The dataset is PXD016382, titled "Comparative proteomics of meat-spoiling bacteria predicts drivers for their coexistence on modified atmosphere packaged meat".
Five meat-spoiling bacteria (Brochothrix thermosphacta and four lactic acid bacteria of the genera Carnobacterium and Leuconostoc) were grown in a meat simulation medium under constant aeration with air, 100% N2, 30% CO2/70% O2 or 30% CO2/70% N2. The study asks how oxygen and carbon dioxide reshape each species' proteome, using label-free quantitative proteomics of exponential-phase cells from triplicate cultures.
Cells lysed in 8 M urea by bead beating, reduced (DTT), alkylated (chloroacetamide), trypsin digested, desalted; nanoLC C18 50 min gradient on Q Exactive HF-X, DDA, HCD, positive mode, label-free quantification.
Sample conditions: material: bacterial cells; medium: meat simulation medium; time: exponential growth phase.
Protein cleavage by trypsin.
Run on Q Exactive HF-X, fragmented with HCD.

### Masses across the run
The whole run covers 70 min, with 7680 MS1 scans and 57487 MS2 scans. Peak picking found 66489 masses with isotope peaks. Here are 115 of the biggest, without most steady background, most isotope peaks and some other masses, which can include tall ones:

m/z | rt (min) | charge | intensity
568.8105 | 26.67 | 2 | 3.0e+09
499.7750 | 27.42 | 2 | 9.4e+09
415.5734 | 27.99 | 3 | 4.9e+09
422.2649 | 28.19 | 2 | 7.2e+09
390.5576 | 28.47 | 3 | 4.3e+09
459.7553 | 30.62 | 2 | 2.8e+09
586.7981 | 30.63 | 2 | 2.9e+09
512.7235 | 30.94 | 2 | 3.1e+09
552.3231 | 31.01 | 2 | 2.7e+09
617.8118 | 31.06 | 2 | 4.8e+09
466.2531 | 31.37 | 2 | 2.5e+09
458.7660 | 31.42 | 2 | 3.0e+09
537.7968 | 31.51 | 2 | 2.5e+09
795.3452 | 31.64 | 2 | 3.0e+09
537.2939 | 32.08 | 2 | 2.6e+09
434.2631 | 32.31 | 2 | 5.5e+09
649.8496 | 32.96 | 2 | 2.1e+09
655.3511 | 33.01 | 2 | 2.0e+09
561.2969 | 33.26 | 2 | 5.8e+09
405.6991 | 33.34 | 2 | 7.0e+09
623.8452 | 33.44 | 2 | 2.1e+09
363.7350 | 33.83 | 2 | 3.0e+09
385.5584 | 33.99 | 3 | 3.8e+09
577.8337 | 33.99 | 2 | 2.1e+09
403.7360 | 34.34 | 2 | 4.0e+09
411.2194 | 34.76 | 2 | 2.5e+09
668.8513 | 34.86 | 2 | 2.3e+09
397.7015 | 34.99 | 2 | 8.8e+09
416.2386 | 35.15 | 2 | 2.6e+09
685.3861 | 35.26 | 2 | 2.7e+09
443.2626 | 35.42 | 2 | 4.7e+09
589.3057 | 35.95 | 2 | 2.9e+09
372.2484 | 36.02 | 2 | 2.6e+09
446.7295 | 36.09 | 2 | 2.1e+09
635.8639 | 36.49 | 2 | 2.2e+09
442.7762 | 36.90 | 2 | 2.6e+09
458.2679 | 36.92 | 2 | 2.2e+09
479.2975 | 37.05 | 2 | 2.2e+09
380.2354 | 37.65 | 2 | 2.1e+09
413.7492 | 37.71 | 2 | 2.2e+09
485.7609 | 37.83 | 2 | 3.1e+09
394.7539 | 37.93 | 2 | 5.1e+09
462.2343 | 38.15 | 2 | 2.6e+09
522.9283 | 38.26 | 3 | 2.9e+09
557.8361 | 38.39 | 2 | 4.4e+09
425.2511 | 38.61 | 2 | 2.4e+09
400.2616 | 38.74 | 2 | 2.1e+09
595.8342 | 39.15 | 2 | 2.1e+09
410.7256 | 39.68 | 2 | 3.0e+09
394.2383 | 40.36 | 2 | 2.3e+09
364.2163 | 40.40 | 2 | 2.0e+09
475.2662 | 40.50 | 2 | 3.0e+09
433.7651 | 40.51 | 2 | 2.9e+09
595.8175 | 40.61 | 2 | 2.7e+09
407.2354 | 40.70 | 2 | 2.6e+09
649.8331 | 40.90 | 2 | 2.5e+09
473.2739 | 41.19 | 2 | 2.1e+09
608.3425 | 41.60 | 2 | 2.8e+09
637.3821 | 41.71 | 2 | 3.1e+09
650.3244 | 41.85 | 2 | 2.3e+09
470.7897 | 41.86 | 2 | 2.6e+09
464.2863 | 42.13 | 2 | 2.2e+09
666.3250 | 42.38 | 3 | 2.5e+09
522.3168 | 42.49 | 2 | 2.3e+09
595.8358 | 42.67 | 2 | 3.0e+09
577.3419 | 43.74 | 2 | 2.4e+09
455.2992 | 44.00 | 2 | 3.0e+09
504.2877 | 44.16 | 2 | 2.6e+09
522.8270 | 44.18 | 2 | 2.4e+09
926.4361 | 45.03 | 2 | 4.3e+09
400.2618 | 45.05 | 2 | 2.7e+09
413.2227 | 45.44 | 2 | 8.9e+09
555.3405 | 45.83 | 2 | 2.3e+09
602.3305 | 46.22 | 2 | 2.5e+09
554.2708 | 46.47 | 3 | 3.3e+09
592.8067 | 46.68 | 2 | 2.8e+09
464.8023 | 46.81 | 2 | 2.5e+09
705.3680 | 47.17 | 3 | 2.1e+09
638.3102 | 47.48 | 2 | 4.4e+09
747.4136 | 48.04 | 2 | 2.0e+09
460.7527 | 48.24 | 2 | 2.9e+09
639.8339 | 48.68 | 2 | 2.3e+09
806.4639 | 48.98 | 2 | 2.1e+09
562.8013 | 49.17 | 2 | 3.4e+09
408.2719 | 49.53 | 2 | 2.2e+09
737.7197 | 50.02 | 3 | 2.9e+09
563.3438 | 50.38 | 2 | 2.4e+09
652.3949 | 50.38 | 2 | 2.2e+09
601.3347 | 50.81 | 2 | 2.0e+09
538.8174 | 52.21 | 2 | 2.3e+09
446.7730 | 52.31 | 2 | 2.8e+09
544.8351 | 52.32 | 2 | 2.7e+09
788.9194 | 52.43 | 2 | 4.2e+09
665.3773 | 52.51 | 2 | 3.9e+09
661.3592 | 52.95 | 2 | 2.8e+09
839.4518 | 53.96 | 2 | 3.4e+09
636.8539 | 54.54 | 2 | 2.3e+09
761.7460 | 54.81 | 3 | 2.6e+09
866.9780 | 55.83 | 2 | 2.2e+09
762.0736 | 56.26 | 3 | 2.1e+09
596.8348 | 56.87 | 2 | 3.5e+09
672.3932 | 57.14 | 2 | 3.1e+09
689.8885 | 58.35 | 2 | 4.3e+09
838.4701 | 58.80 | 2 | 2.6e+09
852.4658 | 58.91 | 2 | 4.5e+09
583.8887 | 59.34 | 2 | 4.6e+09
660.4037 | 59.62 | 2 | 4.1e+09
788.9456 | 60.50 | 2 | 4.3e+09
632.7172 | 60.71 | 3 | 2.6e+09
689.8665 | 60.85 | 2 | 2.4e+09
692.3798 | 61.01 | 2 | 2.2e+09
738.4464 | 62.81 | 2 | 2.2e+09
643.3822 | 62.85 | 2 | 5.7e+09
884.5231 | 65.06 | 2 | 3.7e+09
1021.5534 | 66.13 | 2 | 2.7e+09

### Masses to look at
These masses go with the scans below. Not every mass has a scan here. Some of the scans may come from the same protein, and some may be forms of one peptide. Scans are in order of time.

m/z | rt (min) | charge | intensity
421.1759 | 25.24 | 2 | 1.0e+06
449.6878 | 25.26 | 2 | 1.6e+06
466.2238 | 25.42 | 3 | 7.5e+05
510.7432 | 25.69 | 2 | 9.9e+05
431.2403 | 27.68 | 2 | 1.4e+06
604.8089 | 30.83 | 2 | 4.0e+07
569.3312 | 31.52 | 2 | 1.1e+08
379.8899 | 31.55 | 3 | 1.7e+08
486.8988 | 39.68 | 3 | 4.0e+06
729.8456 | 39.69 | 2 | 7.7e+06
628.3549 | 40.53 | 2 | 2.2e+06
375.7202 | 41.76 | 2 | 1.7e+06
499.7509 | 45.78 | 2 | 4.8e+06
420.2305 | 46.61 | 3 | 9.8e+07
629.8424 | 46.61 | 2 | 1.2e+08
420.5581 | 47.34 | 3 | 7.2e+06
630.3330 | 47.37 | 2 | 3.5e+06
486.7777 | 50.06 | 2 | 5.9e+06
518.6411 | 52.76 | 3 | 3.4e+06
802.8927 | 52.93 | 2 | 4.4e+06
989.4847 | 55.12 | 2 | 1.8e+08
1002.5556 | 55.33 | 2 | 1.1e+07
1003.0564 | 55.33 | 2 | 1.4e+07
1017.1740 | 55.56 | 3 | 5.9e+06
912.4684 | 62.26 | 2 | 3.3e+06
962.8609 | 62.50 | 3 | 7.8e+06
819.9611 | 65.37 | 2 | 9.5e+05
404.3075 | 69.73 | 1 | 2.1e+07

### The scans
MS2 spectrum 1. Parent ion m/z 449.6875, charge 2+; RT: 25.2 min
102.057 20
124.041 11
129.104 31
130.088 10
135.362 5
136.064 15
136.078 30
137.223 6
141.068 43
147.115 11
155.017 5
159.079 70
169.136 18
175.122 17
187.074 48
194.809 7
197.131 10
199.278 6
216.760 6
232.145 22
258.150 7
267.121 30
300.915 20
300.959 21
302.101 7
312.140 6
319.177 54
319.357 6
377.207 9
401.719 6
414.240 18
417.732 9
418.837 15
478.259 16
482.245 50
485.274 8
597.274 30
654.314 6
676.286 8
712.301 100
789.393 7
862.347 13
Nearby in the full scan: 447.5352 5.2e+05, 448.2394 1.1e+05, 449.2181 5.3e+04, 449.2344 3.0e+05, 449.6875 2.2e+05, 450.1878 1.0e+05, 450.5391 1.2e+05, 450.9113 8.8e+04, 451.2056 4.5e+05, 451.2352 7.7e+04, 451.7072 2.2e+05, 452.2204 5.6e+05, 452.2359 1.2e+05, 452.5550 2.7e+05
Hits:
1. GEDDYSGR, probability 99%
Protein: Thioredoxin reductase (trxB, A0A1D2LGG2)
Identified fragments: y6+ = 712.301, a2+ = 159.079, y3+ = 319.177, y4+ = 482.245, b2+ = 187.074, imm(Y) = 136.078, y5+ = 597.274, y2+ = 232.145, imm(E) = 102.057, y1+ = 175.122, b3+ = 302.101

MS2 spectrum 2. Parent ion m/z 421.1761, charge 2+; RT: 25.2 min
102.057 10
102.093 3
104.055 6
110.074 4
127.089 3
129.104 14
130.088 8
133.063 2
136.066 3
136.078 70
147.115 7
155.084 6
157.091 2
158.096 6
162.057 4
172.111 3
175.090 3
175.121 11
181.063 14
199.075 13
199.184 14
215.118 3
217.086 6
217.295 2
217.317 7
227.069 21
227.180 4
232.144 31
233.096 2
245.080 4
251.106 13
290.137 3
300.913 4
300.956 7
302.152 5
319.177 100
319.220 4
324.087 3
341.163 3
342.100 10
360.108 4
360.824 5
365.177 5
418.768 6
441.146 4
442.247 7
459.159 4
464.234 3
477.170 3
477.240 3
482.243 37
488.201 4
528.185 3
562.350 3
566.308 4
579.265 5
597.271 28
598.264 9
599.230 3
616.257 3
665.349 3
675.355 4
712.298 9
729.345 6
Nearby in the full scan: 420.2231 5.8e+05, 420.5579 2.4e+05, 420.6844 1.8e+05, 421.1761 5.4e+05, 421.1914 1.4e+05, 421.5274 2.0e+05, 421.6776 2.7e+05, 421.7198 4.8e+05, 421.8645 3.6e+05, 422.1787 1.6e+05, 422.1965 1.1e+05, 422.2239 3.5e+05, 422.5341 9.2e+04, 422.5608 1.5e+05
Relative to scan 1, the neutral mass is about 57.02 Da lighter. The two peak together, so the shorter may have broken off the longer in the ion source. The peaks in common include scan 1's y1+, y2+, y3+, y4+, y5+ and y6+. Moved by the same mass: that scan's b3+ to 245.080 (b2+ here).
Hits:
1. EDDYSGR, probability 99%
Protein: Thioredoxin reductase (trxB, A0A1D2LGG2)
Identified fragments: y3+ = 319.177, imm(Y) = 136.078, y4+ = 482.243, y2+ = 232.144, y5+ = 597.271, b2-H2O+ = 227.069, internal YS = 251.106, y1+ = 175.121, b3-H2O+ = 342.100, a1+ = 102.057, y6+ = 712.298, a2+ = 217.086, y1-NH3+ = 158.096, y5-H2O+ = 579.265, y3-NH3+ = 302.152, b2+ = 245.080, b3+ = 360.108, y5-H2O++ = 290.137, y2-NH3+ = 215.118, y4-H2O+ = 464.234, internal YS-H2O = 233.096

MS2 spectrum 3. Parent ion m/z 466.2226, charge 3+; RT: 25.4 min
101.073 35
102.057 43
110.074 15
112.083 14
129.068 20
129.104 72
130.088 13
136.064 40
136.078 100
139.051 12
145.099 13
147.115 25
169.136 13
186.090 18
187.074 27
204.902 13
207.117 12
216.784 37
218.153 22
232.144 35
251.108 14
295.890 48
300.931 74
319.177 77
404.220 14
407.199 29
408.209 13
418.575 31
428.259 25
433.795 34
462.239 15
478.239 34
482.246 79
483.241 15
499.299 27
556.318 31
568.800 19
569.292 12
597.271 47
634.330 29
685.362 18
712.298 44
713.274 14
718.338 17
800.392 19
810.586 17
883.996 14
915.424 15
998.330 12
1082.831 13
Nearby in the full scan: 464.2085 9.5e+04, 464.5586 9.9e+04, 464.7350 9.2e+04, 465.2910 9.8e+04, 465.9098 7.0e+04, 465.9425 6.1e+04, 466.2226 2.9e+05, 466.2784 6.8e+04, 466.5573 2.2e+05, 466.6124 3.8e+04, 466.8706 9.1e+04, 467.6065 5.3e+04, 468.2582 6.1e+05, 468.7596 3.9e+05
Hits: no reliable match

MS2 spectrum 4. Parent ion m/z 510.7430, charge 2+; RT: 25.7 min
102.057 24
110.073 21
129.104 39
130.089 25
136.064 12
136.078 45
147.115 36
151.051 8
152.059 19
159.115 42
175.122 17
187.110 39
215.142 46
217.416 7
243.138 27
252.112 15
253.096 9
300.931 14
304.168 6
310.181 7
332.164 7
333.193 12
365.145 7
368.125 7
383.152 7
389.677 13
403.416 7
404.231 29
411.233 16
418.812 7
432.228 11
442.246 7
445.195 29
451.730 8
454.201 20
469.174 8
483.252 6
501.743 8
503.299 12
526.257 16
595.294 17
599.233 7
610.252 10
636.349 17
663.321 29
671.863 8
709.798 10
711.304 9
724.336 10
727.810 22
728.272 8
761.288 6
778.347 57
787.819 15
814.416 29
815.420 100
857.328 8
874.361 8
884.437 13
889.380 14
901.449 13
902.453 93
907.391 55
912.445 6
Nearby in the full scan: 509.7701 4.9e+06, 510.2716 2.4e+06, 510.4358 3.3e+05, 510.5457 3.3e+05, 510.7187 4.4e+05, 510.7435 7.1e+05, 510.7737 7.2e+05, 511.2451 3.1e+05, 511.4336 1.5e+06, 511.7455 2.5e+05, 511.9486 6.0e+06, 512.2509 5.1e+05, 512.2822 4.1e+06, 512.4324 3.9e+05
Hits:
1. IEDHDTYK, probability 99%
Protein: Thioredoxin reductase (trxB, A0A1D2LGG2)
Identified fragments: y6+ = 778.347, y7+ = 907.391, a2+ = 215.142, imm(Y) = 136.078, y1-H2O+ = 129.104, y1+ = 147.115, y7-H2O++ = 445.195, y5+ = 663.321, b2+ = 243.138, y1-NH3+ = 130.089, imm(E) = 102.057, imm(H) = 110.073, y7++ = 454.201, y4+ = 526.257, y3+ = 411.233, y7-H2O+ = 889.380, y6++ = 389.677, b5+ = 610.252, b6+ = 711.304, b7+ = 874.361, prec-H2O++ = 501.743, internal DHDT = 469.174, y2+ = 310.181, internal DHD = 368.125, y5++ = 332.164

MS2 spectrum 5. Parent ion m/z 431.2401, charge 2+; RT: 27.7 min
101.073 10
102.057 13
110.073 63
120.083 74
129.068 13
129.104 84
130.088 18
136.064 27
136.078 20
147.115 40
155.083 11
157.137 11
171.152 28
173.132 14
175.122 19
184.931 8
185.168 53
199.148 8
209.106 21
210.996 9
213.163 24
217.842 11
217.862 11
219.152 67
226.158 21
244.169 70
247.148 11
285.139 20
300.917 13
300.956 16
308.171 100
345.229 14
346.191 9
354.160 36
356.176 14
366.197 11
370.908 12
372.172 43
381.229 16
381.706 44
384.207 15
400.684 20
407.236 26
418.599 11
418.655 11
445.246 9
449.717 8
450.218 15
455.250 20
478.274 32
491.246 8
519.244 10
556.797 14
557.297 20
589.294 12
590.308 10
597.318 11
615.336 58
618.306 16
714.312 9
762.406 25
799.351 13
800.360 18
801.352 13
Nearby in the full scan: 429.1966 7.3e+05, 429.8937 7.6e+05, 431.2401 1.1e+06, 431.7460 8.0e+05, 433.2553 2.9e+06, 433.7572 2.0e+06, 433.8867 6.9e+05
Hits:
1. VFHAYPK, probability 99%
Protein: Carbonic anhydrase (BTBSAS_10144, A0A1D2KNE6)
Identified fragments: y5++ = 308.171, y1-H2O+ = 129.104, imm(F) = 120.083, y2+ = 244.169, a2+ = 219.152, imm(H) = 110.073, y5+ = 615.336, y6++ = 381.706, internal HAY = 372.172, y1+ = 147.115, y4+ = 478.274, y3+ = 407.236, y6+ = 762.406, internal HA = 209.106, y2-H2O+ = 226.158, b4+ = 455.250, imm(Y) = 136.078, internal FH = 285.139, y1-NH3+ = 130.088, b3+ = 384.207, internal FHA = 356.176, b2+ = 247.148, b3-H2O+ = 366.197, internal FHAY = 519.244

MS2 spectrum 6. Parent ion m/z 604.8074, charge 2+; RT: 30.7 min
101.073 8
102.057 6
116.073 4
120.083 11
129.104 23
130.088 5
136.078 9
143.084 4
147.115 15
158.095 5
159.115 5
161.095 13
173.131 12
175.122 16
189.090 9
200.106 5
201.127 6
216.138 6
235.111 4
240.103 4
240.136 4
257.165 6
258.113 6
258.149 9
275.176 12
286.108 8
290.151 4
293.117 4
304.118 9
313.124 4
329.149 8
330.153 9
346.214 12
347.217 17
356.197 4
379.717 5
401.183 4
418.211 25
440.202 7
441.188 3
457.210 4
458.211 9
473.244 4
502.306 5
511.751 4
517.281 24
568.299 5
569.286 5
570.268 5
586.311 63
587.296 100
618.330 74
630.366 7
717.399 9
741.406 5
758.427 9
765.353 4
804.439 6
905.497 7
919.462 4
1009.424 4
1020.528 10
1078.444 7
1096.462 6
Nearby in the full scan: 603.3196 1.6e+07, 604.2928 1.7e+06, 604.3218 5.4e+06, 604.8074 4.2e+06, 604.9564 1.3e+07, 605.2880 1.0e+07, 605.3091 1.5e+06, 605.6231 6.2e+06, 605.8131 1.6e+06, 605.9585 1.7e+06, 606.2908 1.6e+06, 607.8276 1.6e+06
Hits:
1. TSDFQQNIQK, probability 99%
Protein: Peptidase M20 (CNY62_03945, A0A1D2LUS9)
Identified fragments: y1-H2O+ = 129.104, y1+ = 147.115, a2+ = 161.095, y2+ = 275.176, imm(F) = 120.083, y8+ = 1020.528, y6+ = 758.427, y2-NH3+ = 258.149, b2+ = 189.090, b3+ = 304.118, b3-H2O+ = 286.108, imm(Q) = 101.073, y7+ = 905.497, y5+ = 630.366, y2-H2O+ = 257.165, y4+ = 502.306, y6++ = 379.717, y1-NH3+ = 130.088, y6-NH3+ = 741.406

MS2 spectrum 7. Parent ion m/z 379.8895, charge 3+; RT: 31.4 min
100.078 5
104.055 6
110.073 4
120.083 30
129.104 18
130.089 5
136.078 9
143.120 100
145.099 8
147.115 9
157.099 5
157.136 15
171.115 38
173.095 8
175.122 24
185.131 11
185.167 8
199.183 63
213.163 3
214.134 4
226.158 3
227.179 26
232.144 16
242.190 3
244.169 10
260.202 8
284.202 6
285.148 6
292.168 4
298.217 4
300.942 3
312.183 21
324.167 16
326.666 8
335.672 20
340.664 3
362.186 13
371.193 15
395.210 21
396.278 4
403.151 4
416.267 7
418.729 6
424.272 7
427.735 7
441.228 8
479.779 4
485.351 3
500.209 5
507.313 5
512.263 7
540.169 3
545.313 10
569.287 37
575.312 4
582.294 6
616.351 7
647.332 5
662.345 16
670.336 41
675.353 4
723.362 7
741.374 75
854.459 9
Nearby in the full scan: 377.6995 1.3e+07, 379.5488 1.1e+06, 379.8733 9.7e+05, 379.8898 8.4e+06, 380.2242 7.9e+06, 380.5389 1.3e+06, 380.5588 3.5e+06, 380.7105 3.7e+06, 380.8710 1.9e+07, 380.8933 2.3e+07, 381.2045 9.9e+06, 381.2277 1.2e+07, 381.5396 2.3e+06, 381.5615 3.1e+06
Hits:
1. AVIIATGAEHR, probability 99%
Protein: Thioredoxin reductase (trxB, A0A1D2LGG2)
Identified fragments: a2+ = 143.120, y7+ = 741.374, internal II-CO = 199.183, y6+ = 670.336, b2+ = 171.115, y5+ = 569.287, internal II = 227.179, y1+ = 175.122, y2+ = 312.183, y6++ = 335.672, y7++ = 371.193, internal IA-CO = 157.136, y7-H2O++ = 362.186, internal IA = 185.131, y8+ = 854.459, internal AT-CO = 145.099, y3+ = 441.228, internal AT = 173.095, y6-H2O++ = 326.666, internal VI-CO = 185.167, y7-H2O+ = 723.362, y8++ = 427.735, y4+ = 512.263, y5++ = 285.148, b3+ = 284.202, y8-H2O++ = 418.729, imm(H) = 110.073, internal IIA = 298.217, internal VI = 213.163

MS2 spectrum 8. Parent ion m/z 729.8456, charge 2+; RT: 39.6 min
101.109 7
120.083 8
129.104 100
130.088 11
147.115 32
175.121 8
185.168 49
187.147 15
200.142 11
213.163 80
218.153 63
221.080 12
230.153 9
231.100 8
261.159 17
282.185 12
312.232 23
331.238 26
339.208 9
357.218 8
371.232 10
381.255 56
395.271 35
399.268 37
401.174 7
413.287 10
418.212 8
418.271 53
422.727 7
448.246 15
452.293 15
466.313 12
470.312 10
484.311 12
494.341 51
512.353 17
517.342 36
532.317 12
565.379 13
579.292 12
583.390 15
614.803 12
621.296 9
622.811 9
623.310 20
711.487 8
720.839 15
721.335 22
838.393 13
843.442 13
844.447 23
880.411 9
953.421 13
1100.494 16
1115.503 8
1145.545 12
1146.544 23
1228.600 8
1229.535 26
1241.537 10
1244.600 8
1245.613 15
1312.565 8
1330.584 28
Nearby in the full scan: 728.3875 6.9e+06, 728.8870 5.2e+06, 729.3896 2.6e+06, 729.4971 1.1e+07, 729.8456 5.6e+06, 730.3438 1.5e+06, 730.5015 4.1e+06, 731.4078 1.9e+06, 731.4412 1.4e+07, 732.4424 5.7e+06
Hits:
1. KTEFDC[Carbamidomethyl]VMTEAK, probability 99%
Protein: Carbonic anhydrase (BTBSAS_10144, A0A1D2KNE6)
Identified fragments: y1-H2O+ = 129.104, y2+ = 218.153, y1+ = 147.115, y11+ = 1330.584, y10+ = 1229.535, prec-NH3++ = 721.335, y9+ = 1100.494, y4+ = 448.246, prec-H2O++ = 720.839, y8+ = 953.421, y7+ = 838.393, y5+ = 579.292, y1-NH3+ = 130.088, y2-H2O+ = 200.142, b10+ = 1241.537, b2+ = 230.153, b5+ = 621.296, imm(F) = 120.083, b11+ = 1312.565, a1+ = 101.109

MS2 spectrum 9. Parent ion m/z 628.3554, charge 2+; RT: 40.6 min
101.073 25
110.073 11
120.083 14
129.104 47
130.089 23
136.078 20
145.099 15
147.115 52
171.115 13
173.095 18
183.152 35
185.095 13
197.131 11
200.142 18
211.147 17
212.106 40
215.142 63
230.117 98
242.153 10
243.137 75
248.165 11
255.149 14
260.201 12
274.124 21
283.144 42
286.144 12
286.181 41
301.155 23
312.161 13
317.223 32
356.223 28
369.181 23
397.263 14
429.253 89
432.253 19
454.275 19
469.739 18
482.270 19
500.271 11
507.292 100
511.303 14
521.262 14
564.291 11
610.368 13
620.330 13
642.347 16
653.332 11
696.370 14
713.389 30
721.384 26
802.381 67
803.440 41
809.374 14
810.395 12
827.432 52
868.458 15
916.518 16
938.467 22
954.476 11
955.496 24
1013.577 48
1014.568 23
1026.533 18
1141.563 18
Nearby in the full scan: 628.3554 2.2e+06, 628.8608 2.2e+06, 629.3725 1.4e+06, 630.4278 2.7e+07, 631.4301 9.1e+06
Hits:
1. IEPLNQAEITK, probability 99%
Protein: Putative Uroporphyrinogen-III synthase (BTBSAS_30161, A0A2X0QL65)
Identified fragments: y9++ = 507.292, b2+ = 243.137, a2+ = 215.142, y1+ = 147.115, y9+ = 1013.577, y1-H2O+ = 129.104, y7+ = 803.440, imm(Q) = 101.073, y1-NH3+ = 130.089, y8+ = 916.518, y2+ = 248.165, internal PLNQAE = 653.332

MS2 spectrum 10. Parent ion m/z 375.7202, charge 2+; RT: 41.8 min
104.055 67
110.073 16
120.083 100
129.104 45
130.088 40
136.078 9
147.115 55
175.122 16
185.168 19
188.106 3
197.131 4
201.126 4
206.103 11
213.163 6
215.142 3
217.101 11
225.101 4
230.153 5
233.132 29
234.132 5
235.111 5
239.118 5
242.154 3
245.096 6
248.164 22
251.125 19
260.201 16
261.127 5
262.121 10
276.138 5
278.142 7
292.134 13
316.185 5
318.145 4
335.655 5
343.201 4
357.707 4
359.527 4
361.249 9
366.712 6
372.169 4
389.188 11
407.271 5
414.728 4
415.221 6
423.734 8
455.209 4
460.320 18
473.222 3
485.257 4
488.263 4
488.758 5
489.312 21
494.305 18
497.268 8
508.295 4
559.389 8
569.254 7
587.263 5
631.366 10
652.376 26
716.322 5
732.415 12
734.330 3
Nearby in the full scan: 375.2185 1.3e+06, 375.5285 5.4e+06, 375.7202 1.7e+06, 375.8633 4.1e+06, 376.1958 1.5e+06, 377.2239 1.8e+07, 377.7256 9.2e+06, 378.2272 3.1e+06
Hits:
1. M[Oxidation]GIALTK with an M+1 precursor, probability 50%
2. M[Oxidation]LGALTK with an M+1 precursor, probability 45%
Another sequence also explains some of the peaks.
Protein: Carbonic anhydrase (BTBSAS_10144, A0A1D2KNE6), if the peptide is right
Identified fragments (first sequence): imm(M) = 104.055, y1+ = 147.115, y1-H2O+ = 129.104, y1-NH3+ = 130.088, y2+ = 248.164, b4+ = 389.188, y3+ = 361.249, prec-NH3++ = 366.712, y2-H2O+ = 230.153, internal GIA = 242.154

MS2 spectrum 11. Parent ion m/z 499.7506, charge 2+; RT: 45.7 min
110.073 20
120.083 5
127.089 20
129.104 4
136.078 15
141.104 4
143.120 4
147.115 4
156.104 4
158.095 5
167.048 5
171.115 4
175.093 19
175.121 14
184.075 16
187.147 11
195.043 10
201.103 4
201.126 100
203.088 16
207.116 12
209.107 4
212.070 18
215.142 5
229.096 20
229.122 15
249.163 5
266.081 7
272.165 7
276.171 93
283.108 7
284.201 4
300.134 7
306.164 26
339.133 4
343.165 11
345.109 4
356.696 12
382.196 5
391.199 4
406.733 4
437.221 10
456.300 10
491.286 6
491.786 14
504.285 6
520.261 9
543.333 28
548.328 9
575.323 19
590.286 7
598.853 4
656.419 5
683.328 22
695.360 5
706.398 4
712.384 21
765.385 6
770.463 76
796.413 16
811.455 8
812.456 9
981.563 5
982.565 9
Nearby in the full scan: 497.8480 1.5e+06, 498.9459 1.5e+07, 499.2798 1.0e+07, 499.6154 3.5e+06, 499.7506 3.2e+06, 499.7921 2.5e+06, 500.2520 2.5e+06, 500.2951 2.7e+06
Hits:
1. AMIYVDMR, probability 99%
Protein: Peptidase M20 (CNY62_03945, A0A1D2LUS9)
Identified fragments: y2+ = 306.164, y5+ = 683.328, a2+ = 175.093, y6+ = 796.413, b2+ = 203.088, imm(Y) = 136.078, y1+ = 175.121, y4+ = 520.261, y1-NH3+ = 158.095
Probable second peptide in the scan: NNATLGLVHAIDTR/3 at m/z 498.95, with b2+ = 229.096, y2+ = 276.171, b3+ = 300.134, y3+ = 391.199, y4+ = 504.285, y5+ = 575.323, y6+ = 712.384, y7+ = 811.455, y9+ = 981.563

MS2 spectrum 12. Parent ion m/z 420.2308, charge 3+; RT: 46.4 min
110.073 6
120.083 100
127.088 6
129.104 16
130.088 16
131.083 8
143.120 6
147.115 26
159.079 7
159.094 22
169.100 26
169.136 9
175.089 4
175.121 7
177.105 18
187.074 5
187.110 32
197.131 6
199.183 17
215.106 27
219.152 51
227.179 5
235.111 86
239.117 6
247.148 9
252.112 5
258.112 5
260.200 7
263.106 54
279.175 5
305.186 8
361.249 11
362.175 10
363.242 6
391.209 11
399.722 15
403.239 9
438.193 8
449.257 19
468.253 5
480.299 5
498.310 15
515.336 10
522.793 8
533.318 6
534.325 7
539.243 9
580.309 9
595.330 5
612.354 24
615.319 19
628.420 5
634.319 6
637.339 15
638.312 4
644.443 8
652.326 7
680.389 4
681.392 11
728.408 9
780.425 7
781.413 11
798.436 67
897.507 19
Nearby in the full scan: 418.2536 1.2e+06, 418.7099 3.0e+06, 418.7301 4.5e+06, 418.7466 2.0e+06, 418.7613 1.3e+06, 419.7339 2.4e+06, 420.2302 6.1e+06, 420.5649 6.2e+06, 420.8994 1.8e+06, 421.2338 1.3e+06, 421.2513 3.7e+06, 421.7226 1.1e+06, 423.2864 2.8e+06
Hits:
1. VDFVWNHTIK, probability 99%
Protein: Thioredoxin reductase (trxB, A0A1D2LGG2)
Identified fragments: imm(F) = 120.083, internal DF-CO = 235.111, y6+ = 798.436, internal DF = 263.106, internal FV-CO = 219.152, a2+ = 187.110, b2+ = 215.106, y1+ = 147.115, y5+ = 612.354, imm(W) = 159.094, y7+ = 897.507, y7++ = 449.257, y1-H2O+ = 129.104, y1-NH3+ = 130.088, y6++ = 399.722, y4+ = 498.310, y3+ = 361.249, y6-NH3+ = 781.413, y6-NH3++ = 391.209, b3+ = 362.175, y9++ = 580.309, internal FV = 247.148, internal WNHT = 539.243, y8++ = 522.793, internal WNH = 438.193, y2+ = 260.200, y6-H2O+ = 780.425, internal HT = 239.117, imm(H) = 110.073, internal NH = 252.112, y4-H2O+ = 480.299, y5-NH3+ = 595.330

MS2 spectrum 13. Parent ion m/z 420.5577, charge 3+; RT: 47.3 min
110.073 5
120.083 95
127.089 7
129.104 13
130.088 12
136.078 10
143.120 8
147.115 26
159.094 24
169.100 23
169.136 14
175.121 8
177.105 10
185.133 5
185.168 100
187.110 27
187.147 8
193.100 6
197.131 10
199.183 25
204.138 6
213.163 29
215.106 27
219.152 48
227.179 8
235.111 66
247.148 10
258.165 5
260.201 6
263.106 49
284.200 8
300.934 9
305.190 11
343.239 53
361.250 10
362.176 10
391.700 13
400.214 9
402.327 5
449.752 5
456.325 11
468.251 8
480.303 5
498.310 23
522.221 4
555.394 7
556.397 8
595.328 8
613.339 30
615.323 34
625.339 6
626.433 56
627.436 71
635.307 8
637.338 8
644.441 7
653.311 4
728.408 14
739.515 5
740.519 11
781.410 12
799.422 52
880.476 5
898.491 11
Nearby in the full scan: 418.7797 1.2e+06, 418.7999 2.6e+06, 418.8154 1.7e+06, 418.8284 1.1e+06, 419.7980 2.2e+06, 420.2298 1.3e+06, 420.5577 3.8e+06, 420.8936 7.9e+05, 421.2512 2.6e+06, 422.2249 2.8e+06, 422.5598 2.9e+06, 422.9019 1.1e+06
Relative to scan 12, the neutral mass is about 0.98 Da heavier. The peaks in common include that scan's b2+, b3+, y1+, y2+, y3+ and y4+. Moved by the same mass, divided by the ion's charge: that scan's y5+ to 613.339, y6+ to 799.422, y6++ to 400.214, y7+ to 898.491, y7++ to 449.752.
Hits:
1. VDFVWN[Deamidated]HTIK, probability 99%
Protein: Thioredoxin reductase (trxB, A0A1D2LGG2)
Identified fragments: imm(F) = 120.083, y3-H2O+ = 343.239, y6+ = 799.422, y5+ = 613.339, a2+ = 187.110, b2+ = 215.106, y1+ = 147.115, imm(W) = 159.094, y4+ = 498.310, y1-H2O+ = 129.104, y6-NH3++ = 391.700, y6-H2O+ = 781.410, y1-NH3+ = 130.088, y7+ = 898.491, b3+ = 362.176, y3+ = 361.250, y6++ = 400.214, y5-H2O+ = 595.328, y2+ = 260.201, y4-H2O+ = 480.303, imm(H) = 110.073, y7++ = 449.752, y7-H2O+ = 880.476

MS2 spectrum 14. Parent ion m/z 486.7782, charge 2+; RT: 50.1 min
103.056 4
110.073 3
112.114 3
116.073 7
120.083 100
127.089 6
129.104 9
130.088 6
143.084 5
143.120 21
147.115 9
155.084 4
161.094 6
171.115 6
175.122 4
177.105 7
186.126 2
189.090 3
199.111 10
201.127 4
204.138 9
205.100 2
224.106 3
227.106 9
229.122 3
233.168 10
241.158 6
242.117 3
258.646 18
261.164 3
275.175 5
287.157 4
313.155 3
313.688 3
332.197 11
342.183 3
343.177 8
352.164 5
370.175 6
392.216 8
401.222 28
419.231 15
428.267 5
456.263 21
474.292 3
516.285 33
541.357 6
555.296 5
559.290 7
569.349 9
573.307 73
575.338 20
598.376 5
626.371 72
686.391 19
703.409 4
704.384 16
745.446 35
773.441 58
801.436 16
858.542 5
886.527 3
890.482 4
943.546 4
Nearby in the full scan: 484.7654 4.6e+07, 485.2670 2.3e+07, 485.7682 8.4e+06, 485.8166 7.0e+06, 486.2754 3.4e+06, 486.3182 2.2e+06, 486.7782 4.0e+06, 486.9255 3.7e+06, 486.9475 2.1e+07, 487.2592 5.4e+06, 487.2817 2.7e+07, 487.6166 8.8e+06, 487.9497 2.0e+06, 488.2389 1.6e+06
Hits:
1. GLPETWLR with an M+1 precursor, probability 98%
Protein: Carbonic anhydrase (BTBSAS_10144, A0A1D2KNE6)
Identified fragments: y6++ = 401.222, a2+ = 143.120, y4+ = 575.338, y6+ = 801.436, y5+ = 704.384, y6-H2O++ = 392.216, b2+ = 171.115, y1+ = 175.122, y3+ = 474.292

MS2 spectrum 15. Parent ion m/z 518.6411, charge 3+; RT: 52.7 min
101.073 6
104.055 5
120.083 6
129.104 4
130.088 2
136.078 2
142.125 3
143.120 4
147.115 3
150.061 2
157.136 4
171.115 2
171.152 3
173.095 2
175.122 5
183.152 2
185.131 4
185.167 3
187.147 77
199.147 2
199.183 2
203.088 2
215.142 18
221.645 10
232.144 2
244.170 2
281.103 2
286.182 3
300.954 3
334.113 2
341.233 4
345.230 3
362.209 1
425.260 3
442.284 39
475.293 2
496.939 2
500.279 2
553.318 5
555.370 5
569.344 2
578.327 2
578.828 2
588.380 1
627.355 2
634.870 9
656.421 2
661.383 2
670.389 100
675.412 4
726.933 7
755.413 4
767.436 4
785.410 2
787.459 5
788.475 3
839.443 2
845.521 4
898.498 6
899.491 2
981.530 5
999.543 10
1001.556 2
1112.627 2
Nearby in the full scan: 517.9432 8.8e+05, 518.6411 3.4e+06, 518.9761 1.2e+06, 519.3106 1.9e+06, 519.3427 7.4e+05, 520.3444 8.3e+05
Hits:
1. TLALRPDMTLPIGR, probability 99%
Protein: ATP phosphoribosyltransferase regulatory subunit (hisZ, A0A2X0QJT4)
Identified fragments: y12++ = 670.389, a2+ = 187.147, y4+ = 442.284, b2+ = 215.142, y4++ = 221.645, b9+ = 999.543, y11++ = 634.870, y13++ = 726.933, b8+ = 898.498, y7+ = 787.459, b9-H2O+ = 981.530, imm(M) = 104.055, y1+ = 175.122, b5+ = 555.370, internal ALR = 341.233, internal IG-CO = 143.120, internal LA = 185.131, internal LA-CO = 157.136, y3+ = 345.230, b3+ = 286.182, y4-NH3+ = 425.260, y6+ = 656.421, y2+ = 232.144, b9++ = 500.279, internal IG = 171.115, y10++ isotope = 578.828, y12-H2O++ = 661.383, y10++ = 578.327, b10+ = 1112.627

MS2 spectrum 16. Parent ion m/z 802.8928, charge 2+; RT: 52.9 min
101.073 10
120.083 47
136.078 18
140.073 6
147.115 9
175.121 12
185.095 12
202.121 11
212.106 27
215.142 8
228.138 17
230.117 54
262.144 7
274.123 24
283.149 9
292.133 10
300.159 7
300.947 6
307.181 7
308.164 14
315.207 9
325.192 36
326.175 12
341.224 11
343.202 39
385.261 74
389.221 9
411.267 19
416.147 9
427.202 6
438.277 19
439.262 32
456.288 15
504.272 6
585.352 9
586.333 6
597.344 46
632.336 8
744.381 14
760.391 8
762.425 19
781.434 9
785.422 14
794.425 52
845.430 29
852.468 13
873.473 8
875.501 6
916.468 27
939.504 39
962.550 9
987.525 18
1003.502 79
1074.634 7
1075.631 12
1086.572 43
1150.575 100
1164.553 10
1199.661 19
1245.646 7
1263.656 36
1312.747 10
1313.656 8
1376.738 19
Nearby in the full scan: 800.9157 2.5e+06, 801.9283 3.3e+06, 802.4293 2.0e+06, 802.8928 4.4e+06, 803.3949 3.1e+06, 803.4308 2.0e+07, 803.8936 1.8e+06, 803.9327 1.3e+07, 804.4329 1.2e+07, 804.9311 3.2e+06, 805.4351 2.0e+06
Hits:
1. GSFYYNLQQLEDK, probability 99%
Protein: Putative transcriptional regulator (BTBSAS_20120, A0A2X0R2D9)
Identified fragments: imm(F) = 120.083, b3-H2O+ = 274.123, y8+ = 987.525, imm(Y) = 136.078, b3+ = 292.133, imm(Q) = 101.073, y1+ = 147.115, y7+ = 873.473, y6+ = 760.391, y5+ = 632.336, y10+ = 1313.656, y2+ = 262.144, y4+ = 504.272
Probable second peptide in the scan: QTLLFSATM[Oxidation]PDPIR/2 at m/z 803.43, with y1+ = 175.121, b2+ = 230.117, b3+ = 343.202, y3+ = 385.261, b4+ = 456.288, y5+ = 597.344, y6+ = 744.381, y7+ = 845.430, y8+ = 916.468, y9+ = 1003.502, y10+ = 1150.575, y11+ = 1263.656, y12+ = 1376.738

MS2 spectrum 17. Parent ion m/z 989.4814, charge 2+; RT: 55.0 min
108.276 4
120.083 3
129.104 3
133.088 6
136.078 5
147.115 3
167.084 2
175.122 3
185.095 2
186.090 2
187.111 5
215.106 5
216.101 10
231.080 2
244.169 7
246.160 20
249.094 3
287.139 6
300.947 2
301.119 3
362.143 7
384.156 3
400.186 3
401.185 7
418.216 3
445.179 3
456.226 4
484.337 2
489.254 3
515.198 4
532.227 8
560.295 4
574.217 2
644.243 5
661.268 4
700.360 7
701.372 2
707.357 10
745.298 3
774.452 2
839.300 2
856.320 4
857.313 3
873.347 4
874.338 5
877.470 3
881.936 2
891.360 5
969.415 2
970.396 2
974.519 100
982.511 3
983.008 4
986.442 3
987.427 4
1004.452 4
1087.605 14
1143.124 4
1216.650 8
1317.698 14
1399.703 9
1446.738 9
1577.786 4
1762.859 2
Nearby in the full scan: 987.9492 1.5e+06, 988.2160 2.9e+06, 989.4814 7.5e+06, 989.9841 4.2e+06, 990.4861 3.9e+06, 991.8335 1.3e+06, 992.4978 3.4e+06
Hits:
1. TNANMETEIPGIFAAGDAR, probability 99%
Protein: Thioredoxin reductase (trxB, A0A1D2LGG2)
Identified fragments: y10+ = 974.519, y2+ = 246.160, y13+ = 1317.698, y11+ = 1087.605, y7+ = 707.357, b2+ = 216.101, y14+ = 1446.738, y12+ = 1216.650, b5+ = 532.227, internal MET = 362.143, b4+ = 401.185, b3+ = 287.139, b6-NH3+ = 644.243, b8-NH3+ = 874.338, b8+ = 891.360, b9-NH3+ = 987.427, b6+ = 661.268, b9+ = 1004.452, b8-H2O+ = 873.347, y15+ = 1577.786, b5-NH3+ = 515.198, y9+ = 877.470, y5+ = 489.254, b9-H2O+ = 986.442, b4-NH3+ = 384.156, imm(F) = 120.083, b7-NH3+ = 745.298, y1+ = 175.122, internal NA = 186.090, y17++ = 881.936, y17+ = 1762.859

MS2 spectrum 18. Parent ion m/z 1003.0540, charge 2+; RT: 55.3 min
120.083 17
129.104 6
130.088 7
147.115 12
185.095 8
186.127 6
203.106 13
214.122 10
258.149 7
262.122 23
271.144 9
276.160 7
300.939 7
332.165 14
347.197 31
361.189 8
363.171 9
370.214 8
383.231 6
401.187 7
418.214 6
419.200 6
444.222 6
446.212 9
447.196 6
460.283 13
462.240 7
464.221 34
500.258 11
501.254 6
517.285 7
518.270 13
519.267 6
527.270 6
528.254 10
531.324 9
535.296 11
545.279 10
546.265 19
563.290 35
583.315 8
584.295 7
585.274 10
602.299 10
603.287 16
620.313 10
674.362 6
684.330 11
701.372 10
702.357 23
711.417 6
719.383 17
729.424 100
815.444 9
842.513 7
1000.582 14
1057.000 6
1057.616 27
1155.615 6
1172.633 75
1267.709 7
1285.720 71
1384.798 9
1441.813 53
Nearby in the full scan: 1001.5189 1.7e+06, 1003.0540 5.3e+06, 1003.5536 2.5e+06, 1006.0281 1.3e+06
Hits:
1. TTFNVGVIN[Deamidated]GGTIPTAIAEK with an M+1 precursor, probability 90%
Protein: Peptidase M20 (CNY62_03945, A0A1D2LUS9)
Identified fragments: y7+ = 729.424, y12+ = 1172.633, y13+ = 1285.720, y15+ = 1441.813, b5+ = 563.290, b4+ = 464.221, y3+ = 347.197, b7-NH3+ = 702.357, internal FN = 262.122, b5-NH3+ = 546.265, imm(F) = 120.083, b7+ = 719.383, b6-NH3+ = 603.287, b3-H2O+ = 332.165, y10+ = 1000.582, y4+ = 460.283, b2+ = 203.106, y1+ = 147.115, a5+ = 535.296, b6+ = 620.313, b7-H2O+ = 701.372, b6-H2O+ = 602.299, internal NV = 214.122, b5-H2O+ = 545.279, b4-H2O+ = 446.212, b8-NH3+ = 815.444, y5+ = 531.324, internal NVG = 271.144, internal TFN = 363.171, y14+ = 1384.798, internal NVGV = 370.214, internal PTAIAE = 583.315, b2-H2O+ = 185.095, internal FNV = 361.189, y1-NH3+ = 130.088, internal TFNV = 462.240, y8+ = 842.513, y13-H2O+ = 1267.709, y2-H2O+ = 258.149, y2+ = 276.160, y1-H2O+ = 129.104, y12-NH3+ = 1155.615, internal FNVG = 418.214, b4-NH3+ = 447.196, internal NV-CO = 186.127, y7-H2O+ = 711.417

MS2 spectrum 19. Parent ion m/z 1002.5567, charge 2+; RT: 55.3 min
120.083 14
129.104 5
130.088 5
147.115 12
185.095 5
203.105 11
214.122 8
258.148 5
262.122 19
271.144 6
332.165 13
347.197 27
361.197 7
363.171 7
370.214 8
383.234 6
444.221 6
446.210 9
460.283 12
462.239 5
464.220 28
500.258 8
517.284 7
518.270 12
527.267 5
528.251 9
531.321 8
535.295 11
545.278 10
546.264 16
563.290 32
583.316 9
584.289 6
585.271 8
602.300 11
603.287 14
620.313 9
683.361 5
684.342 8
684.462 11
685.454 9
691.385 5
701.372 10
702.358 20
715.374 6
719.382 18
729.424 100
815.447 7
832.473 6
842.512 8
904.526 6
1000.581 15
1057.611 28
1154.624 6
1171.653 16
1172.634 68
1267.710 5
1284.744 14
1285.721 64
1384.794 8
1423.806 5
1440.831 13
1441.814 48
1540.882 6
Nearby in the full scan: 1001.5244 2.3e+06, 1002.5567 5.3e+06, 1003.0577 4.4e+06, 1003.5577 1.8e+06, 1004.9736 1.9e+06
Hits:
1. TTFNVGVIN[Deamidated]GGTIPTAIAEK, probability 98%
Protein: Peptidase M20 (CNY62_03945, A0A1D2LUS9)
Identified fragments: y7+ = 729.424, y12+ = 1172.634, y13+ = 1285.721, y15+ = 1441.814, b5+ = 563.290, y11+ = 1057.611, b4+ = 464.220, y3+ = 347.197, b7-NH3+ = 702.358, internal FN = 262.122, b7+ = 719.382, b5-NH3+ = 546.264, y10+ = 1000.581, imm(F) = 120.083, b6-NH3+ = 603.287, b3-H2O+ = 332.165, y4+ = 460.283, y1+ = 147.115, a5+ = 535.295, b2+ = 203.105, b6-H2O+ = 602.300, b7-H2O+ = 701.372, b5-H2O+ = 545.278, b6+ = 620.313, b4-H2O+ = 446.210, internal PTAIAE = 583.316, y14+ = 1384.794, y8+ = 842.512, internal NV = 214.122, internal NVGV = 370.214, y5+ = 531.321, internal TFN = 363.171, b8-NH3+ = 815.447, y16+ = 1540.882, b8+ = 832.473, internal NVG = 271.144, y12-H2O+ = 1154.624, internal IPTA = 383.234, a7+ = 691.385, y1-H2O+ = 129.104, y2-H2O+ = 258.148, b2-H2O+ = 185.095, internal TFNV = 462.239, y13-H2O+ = 1267.710, y1-NH3+ = 130.088, y15-H2O+ = 1423.806

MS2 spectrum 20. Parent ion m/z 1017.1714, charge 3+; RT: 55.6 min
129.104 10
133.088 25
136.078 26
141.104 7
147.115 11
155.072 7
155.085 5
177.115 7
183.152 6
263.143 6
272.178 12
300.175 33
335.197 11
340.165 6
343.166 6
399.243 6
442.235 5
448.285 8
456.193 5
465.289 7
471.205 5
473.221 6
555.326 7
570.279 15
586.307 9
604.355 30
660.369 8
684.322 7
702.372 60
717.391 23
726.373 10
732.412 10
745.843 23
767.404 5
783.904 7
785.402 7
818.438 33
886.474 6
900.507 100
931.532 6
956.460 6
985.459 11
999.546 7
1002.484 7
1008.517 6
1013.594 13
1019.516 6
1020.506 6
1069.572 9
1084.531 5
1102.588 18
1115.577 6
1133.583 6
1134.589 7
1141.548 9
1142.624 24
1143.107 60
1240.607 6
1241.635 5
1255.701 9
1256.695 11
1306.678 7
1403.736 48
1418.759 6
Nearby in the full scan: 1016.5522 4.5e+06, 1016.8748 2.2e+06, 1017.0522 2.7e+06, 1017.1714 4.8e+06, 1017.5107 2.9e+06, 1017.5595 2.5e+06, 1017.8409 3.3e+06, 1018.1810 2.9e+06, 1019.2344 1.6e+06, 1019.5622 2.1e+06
Hits:
1. GVPGGQMVNTAEVENYPGFGNITGPDLSTK, probability 90%
Protein: Thioredoxin reductase (trxB, A0A1D2LGG2)
Identified fragments: y14++ = 702.372, y14+ = 1403.736, y8+ = 818.438, imm(Y) = 136.078, y7+ = 717.391, y11+ = 1102.588, internal PGGQMV = 570.279, y3+ = 335.197, y1+ = 147.115, a2+ = 129.104, b8+ = 726.373, b12+ = 1141.548, internal PGFGNI = 586.307, y6+ = 660.369, y4+ = 448.285, y13+ = 1306.678, y15++ = 783.904, internal PGFGN = 473.221, b13+ = 1240.607, y9+ = 931.532, y19++ = 1019.516, internal PGGQ = 340.165, internal VEN = 343.166, internal PGGQM = 471.205

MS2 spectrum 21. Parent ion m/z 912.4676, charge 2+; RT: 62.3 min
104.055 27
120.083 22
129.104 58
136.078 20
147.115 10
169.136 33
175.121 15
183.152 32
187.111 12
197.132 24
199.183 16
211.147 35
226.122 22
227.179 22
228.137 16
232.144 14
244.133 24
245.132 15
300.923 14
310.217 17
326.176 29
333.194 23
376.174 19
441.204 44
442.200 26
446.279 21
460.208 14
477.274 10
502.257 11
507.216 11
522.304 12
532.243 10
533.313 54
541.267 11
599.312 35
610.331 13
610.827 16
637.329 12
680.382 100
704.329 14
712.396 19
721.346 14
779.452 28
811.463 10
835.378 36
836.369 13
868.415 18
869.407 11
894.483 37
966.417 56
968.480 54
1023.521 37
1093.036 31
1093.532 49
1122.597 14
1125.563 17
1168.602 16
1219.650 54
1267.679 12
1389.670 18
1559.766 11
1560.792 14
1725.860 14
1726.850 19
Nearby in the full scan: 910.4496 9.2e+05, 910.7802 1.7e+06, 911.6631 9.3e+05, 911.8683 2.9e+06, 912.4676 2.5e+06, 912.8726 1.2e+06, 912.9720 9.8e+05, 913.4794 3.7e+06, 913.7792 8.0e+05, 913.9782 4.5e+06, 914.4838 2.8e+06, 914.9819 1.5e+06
Hits: unidentified

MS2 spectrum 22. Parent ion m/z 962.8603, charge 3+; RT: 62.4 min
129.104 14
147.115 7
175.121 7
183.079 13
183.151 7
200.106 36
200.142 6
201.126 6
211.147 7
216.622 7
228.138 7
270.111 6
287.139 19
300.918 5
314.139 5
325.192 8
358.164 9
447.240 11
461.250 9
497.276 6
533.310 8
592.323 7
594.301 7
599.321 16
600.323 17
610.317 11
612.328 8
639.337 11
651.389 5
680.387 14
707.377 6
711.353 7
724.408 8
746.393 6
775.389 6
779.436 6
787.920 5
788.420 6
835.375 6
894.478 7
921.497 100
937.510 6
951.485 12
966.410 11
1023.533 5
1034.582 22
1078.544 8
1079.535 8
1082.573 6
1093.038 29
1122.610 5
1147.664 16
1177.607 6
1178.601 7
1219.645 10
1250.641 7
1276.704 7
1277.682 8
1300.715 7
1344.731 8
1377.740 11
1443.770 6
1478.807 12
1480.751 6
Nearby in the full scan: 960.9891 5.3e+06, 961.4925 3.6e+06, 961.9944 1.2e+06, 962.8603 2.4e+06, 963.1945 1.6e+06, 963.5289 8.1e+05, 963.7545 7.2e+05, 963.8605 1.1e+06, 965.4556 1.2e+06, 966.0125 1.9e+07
Hits:
1. AQSPININVGETALTTELLPLTYHYK, probability 99%
Protein: Carbonic anhydrase (BTBSAS_10144, A0A1D2KNE6)
Identified fragments: y7+ = 921.497, b2+ = 200.106, y8+ = 1034.582, b3+ = 287.139, y9+ = 1147.664, y1-H2O+ = 129.104, y11-H2O++ = 680.387, b2-NH3+ = 183.079, y12+ = 1478.807, y3+ = 447.240, y11+ = 1377.740, y7++ = 461.250, b7+ = 724.408, b13-H2O+ = 1277.682, internal PIN = 325.192, internal PI = 211.147, y10+ = 1276.704, y1+ = 147.115, b6-NH3+ = 594.301, internal PI-CO = 183.151, internal IN = 228.138, y23++ = 1300.715, y5+ = 711.353, internal IN-CO = 200.142, b7-NH3+ = 707.377, b3-NH3+ = 270.111, internal PLTYHY = 775.389, b5+ = 497.276, b9+ = 937.510, internal PININV = 651.389

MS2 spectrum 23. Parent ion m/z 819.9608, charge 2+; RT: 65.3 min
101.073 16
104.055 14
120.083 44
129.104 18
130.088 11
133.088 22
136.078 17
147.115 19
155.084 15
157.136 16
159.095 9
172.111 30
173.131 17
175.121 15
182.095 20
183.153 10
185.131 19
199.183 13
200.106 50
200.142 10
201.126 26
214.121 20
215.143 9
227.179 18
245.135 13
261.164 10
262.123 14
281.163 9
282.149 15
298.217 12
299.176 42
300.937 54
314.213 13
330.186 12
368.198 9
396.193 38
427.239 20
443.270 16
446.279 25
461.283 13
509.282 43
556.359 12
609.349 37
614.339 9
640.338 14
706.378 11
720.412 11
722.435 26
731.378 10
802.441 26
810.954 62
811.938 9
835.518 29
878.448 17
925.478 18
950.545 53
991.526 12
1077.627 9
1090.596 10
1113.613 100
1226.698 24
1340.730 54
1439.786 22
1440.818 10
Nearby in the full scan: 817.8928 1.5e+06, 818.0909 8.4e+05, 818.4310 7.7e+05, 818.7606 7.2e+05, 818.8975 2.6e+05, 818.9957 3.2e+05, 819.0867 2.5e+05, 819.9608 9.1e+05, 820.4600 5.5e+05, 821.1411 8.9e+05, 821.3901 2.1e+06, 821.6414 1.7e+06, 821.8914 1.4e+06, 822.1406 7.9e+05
Hits:
1. QAVNLYDLLYGTIR, probability 99%
Protein: Carbonic anhydrase (BTBSAS_10144, A0A1D2KNE6)
Identified fragments: y9+ = 1113.613, prec-H2O++ = 810.954, y11+ = 1340.730, y8+ = 950.545, b2+ = 200.106, b5-NH3+ = 509.282, b3+ = 299.176, b4-NH3+ = 396.193, y5+ = 609.349, a2+ = 172.111, y7+ = 835.518, y6+ = 722.435, y4+ = 446.279, y10+ = 1226.698, b2-H2O+ = 182.095, internal VN = 214.121, internal LL = 227.179, imm(Y) = 136.078, a1+ = 101.073, y1+ = 175.121, b3-NH3+ = 282.149, internal LL-CO = 199.183, y12++ = 720.412, b3-H2O+ = 281.163, internal TI = 215.143

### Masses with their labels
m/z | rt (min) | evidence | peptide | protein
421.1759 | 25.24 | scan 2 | EDDYSGR | trxB
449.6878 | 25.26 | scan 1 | GEDDYSGR | trxB
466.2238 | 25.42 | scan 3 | unknown | -
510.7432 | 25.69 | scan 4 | IEDHDTYK | trxB
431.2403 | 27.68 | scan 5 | VFHAYPK | Carbonic anhydrase (A0A1D2KNE6)
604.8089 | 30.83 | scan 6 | TSDFQQNIQK | Peptidase M20 (A0A1D2LUS9)
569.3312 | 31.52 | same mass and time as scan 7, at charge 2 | AVIIATGAEHR | trxB
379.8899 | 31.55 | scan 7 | AVIIATGAEHR | trxB
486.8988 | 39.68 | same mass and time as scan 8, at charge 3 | KTEFDC[Carbamidomethyl]VMTEAK | Carbonic anhydrase (A0A1D2KNE6)
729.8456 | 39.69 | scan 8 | KTEFDC[Carbamidomethyl]VMTEAK | Carbonic anhydrase (A0A1D2KNE6)
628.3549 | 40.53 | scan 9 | IEPLNQAEITK | Putative Uroporphyrinogen-III synthase (A0A2X0QL65)
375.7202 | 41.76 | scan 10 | M[Oxidation]GIALTK with an M+1 precursor (only a guess) | Carbonic anhydrase (A0A1D2KNE6), if the peptide is right
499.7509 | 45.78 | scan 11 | AMIYVDMR | Peptidase M20 (A0A1D2LUS9)
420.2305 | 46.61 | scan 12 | VDFVWNHTIK | trxB
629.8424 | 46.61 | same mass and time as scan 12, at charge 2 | VDFVWNHTIK | trxB
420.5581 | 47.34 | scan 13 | VDFVWN[Deamidated]HTIK | trxB
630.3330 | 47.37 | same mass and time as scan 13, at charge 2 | VDFVWN[Deamidated]HTIK | trxB
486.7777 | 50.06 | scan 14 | GLPETWLR with an M+1 precursor | Carbonic anhydrase (A0A1D2KNE6)
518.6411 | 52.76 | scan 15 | TLALRPDMTLPIGR | hisZ
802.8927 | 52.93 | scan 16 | GSFYYNLQQLEDK | Putative transcriptional regulator (A0A2X0R2D9)
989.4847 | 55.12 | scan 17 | TNANMETEIPGIFAAGDAR | trxB
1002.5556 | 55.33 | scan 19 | TTFNVGVIN[Deamidated]GGTIPTAIAEK | Peptidase M20 (A0A1D2LUS9)
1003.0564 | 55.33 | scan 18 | TTFNVGVIN[Deamidated]GGTIPTAIAEK with an M+1 precursor | Peptidase M20 (A0A1D2LUS9)
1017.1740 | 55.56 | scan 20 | GVPGGQMVNTAEVENYPGFGNITGPDLSTK | trxB
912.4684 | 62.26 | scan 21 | unknown | -
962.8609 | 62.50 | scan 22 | AQSPININVGETALTTELLPLTYHYK | Carbonic anhydrase (A0A1D2KNE6)
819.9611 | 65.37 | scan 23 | QAVNLYDLLYGTIR | Carbonic anhydrase (A0A1D2KNE6)
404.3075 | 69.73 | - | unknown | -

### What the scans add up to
- Scans 1, 2, 4, 7, 12, 13, 17 and 20: 7 peptides of Thioredoxin reductase (trxB, A0A1D2LGG2). These scans cover residues 39-68, 88-95, 108-118, 124-131, 197-206 and 263-281 of its 319 residues.
- Scans 5, 8, 14, 22 and 23: 5 peptides of Carbonic anhydrase (BTBSAS_10144, A0A1D2KNE6). These scans cover residues 36-80, 147-154 and 210-223 of its 236 residues. Scan 10 may belong here too.
- Scans 6, 11, 18 and 19: 3 peptides of Peptidase M20 (CNY62_03945, A0A1D2LUS9). These scans cover residues 7-16 and 247-274 of its 422 residues.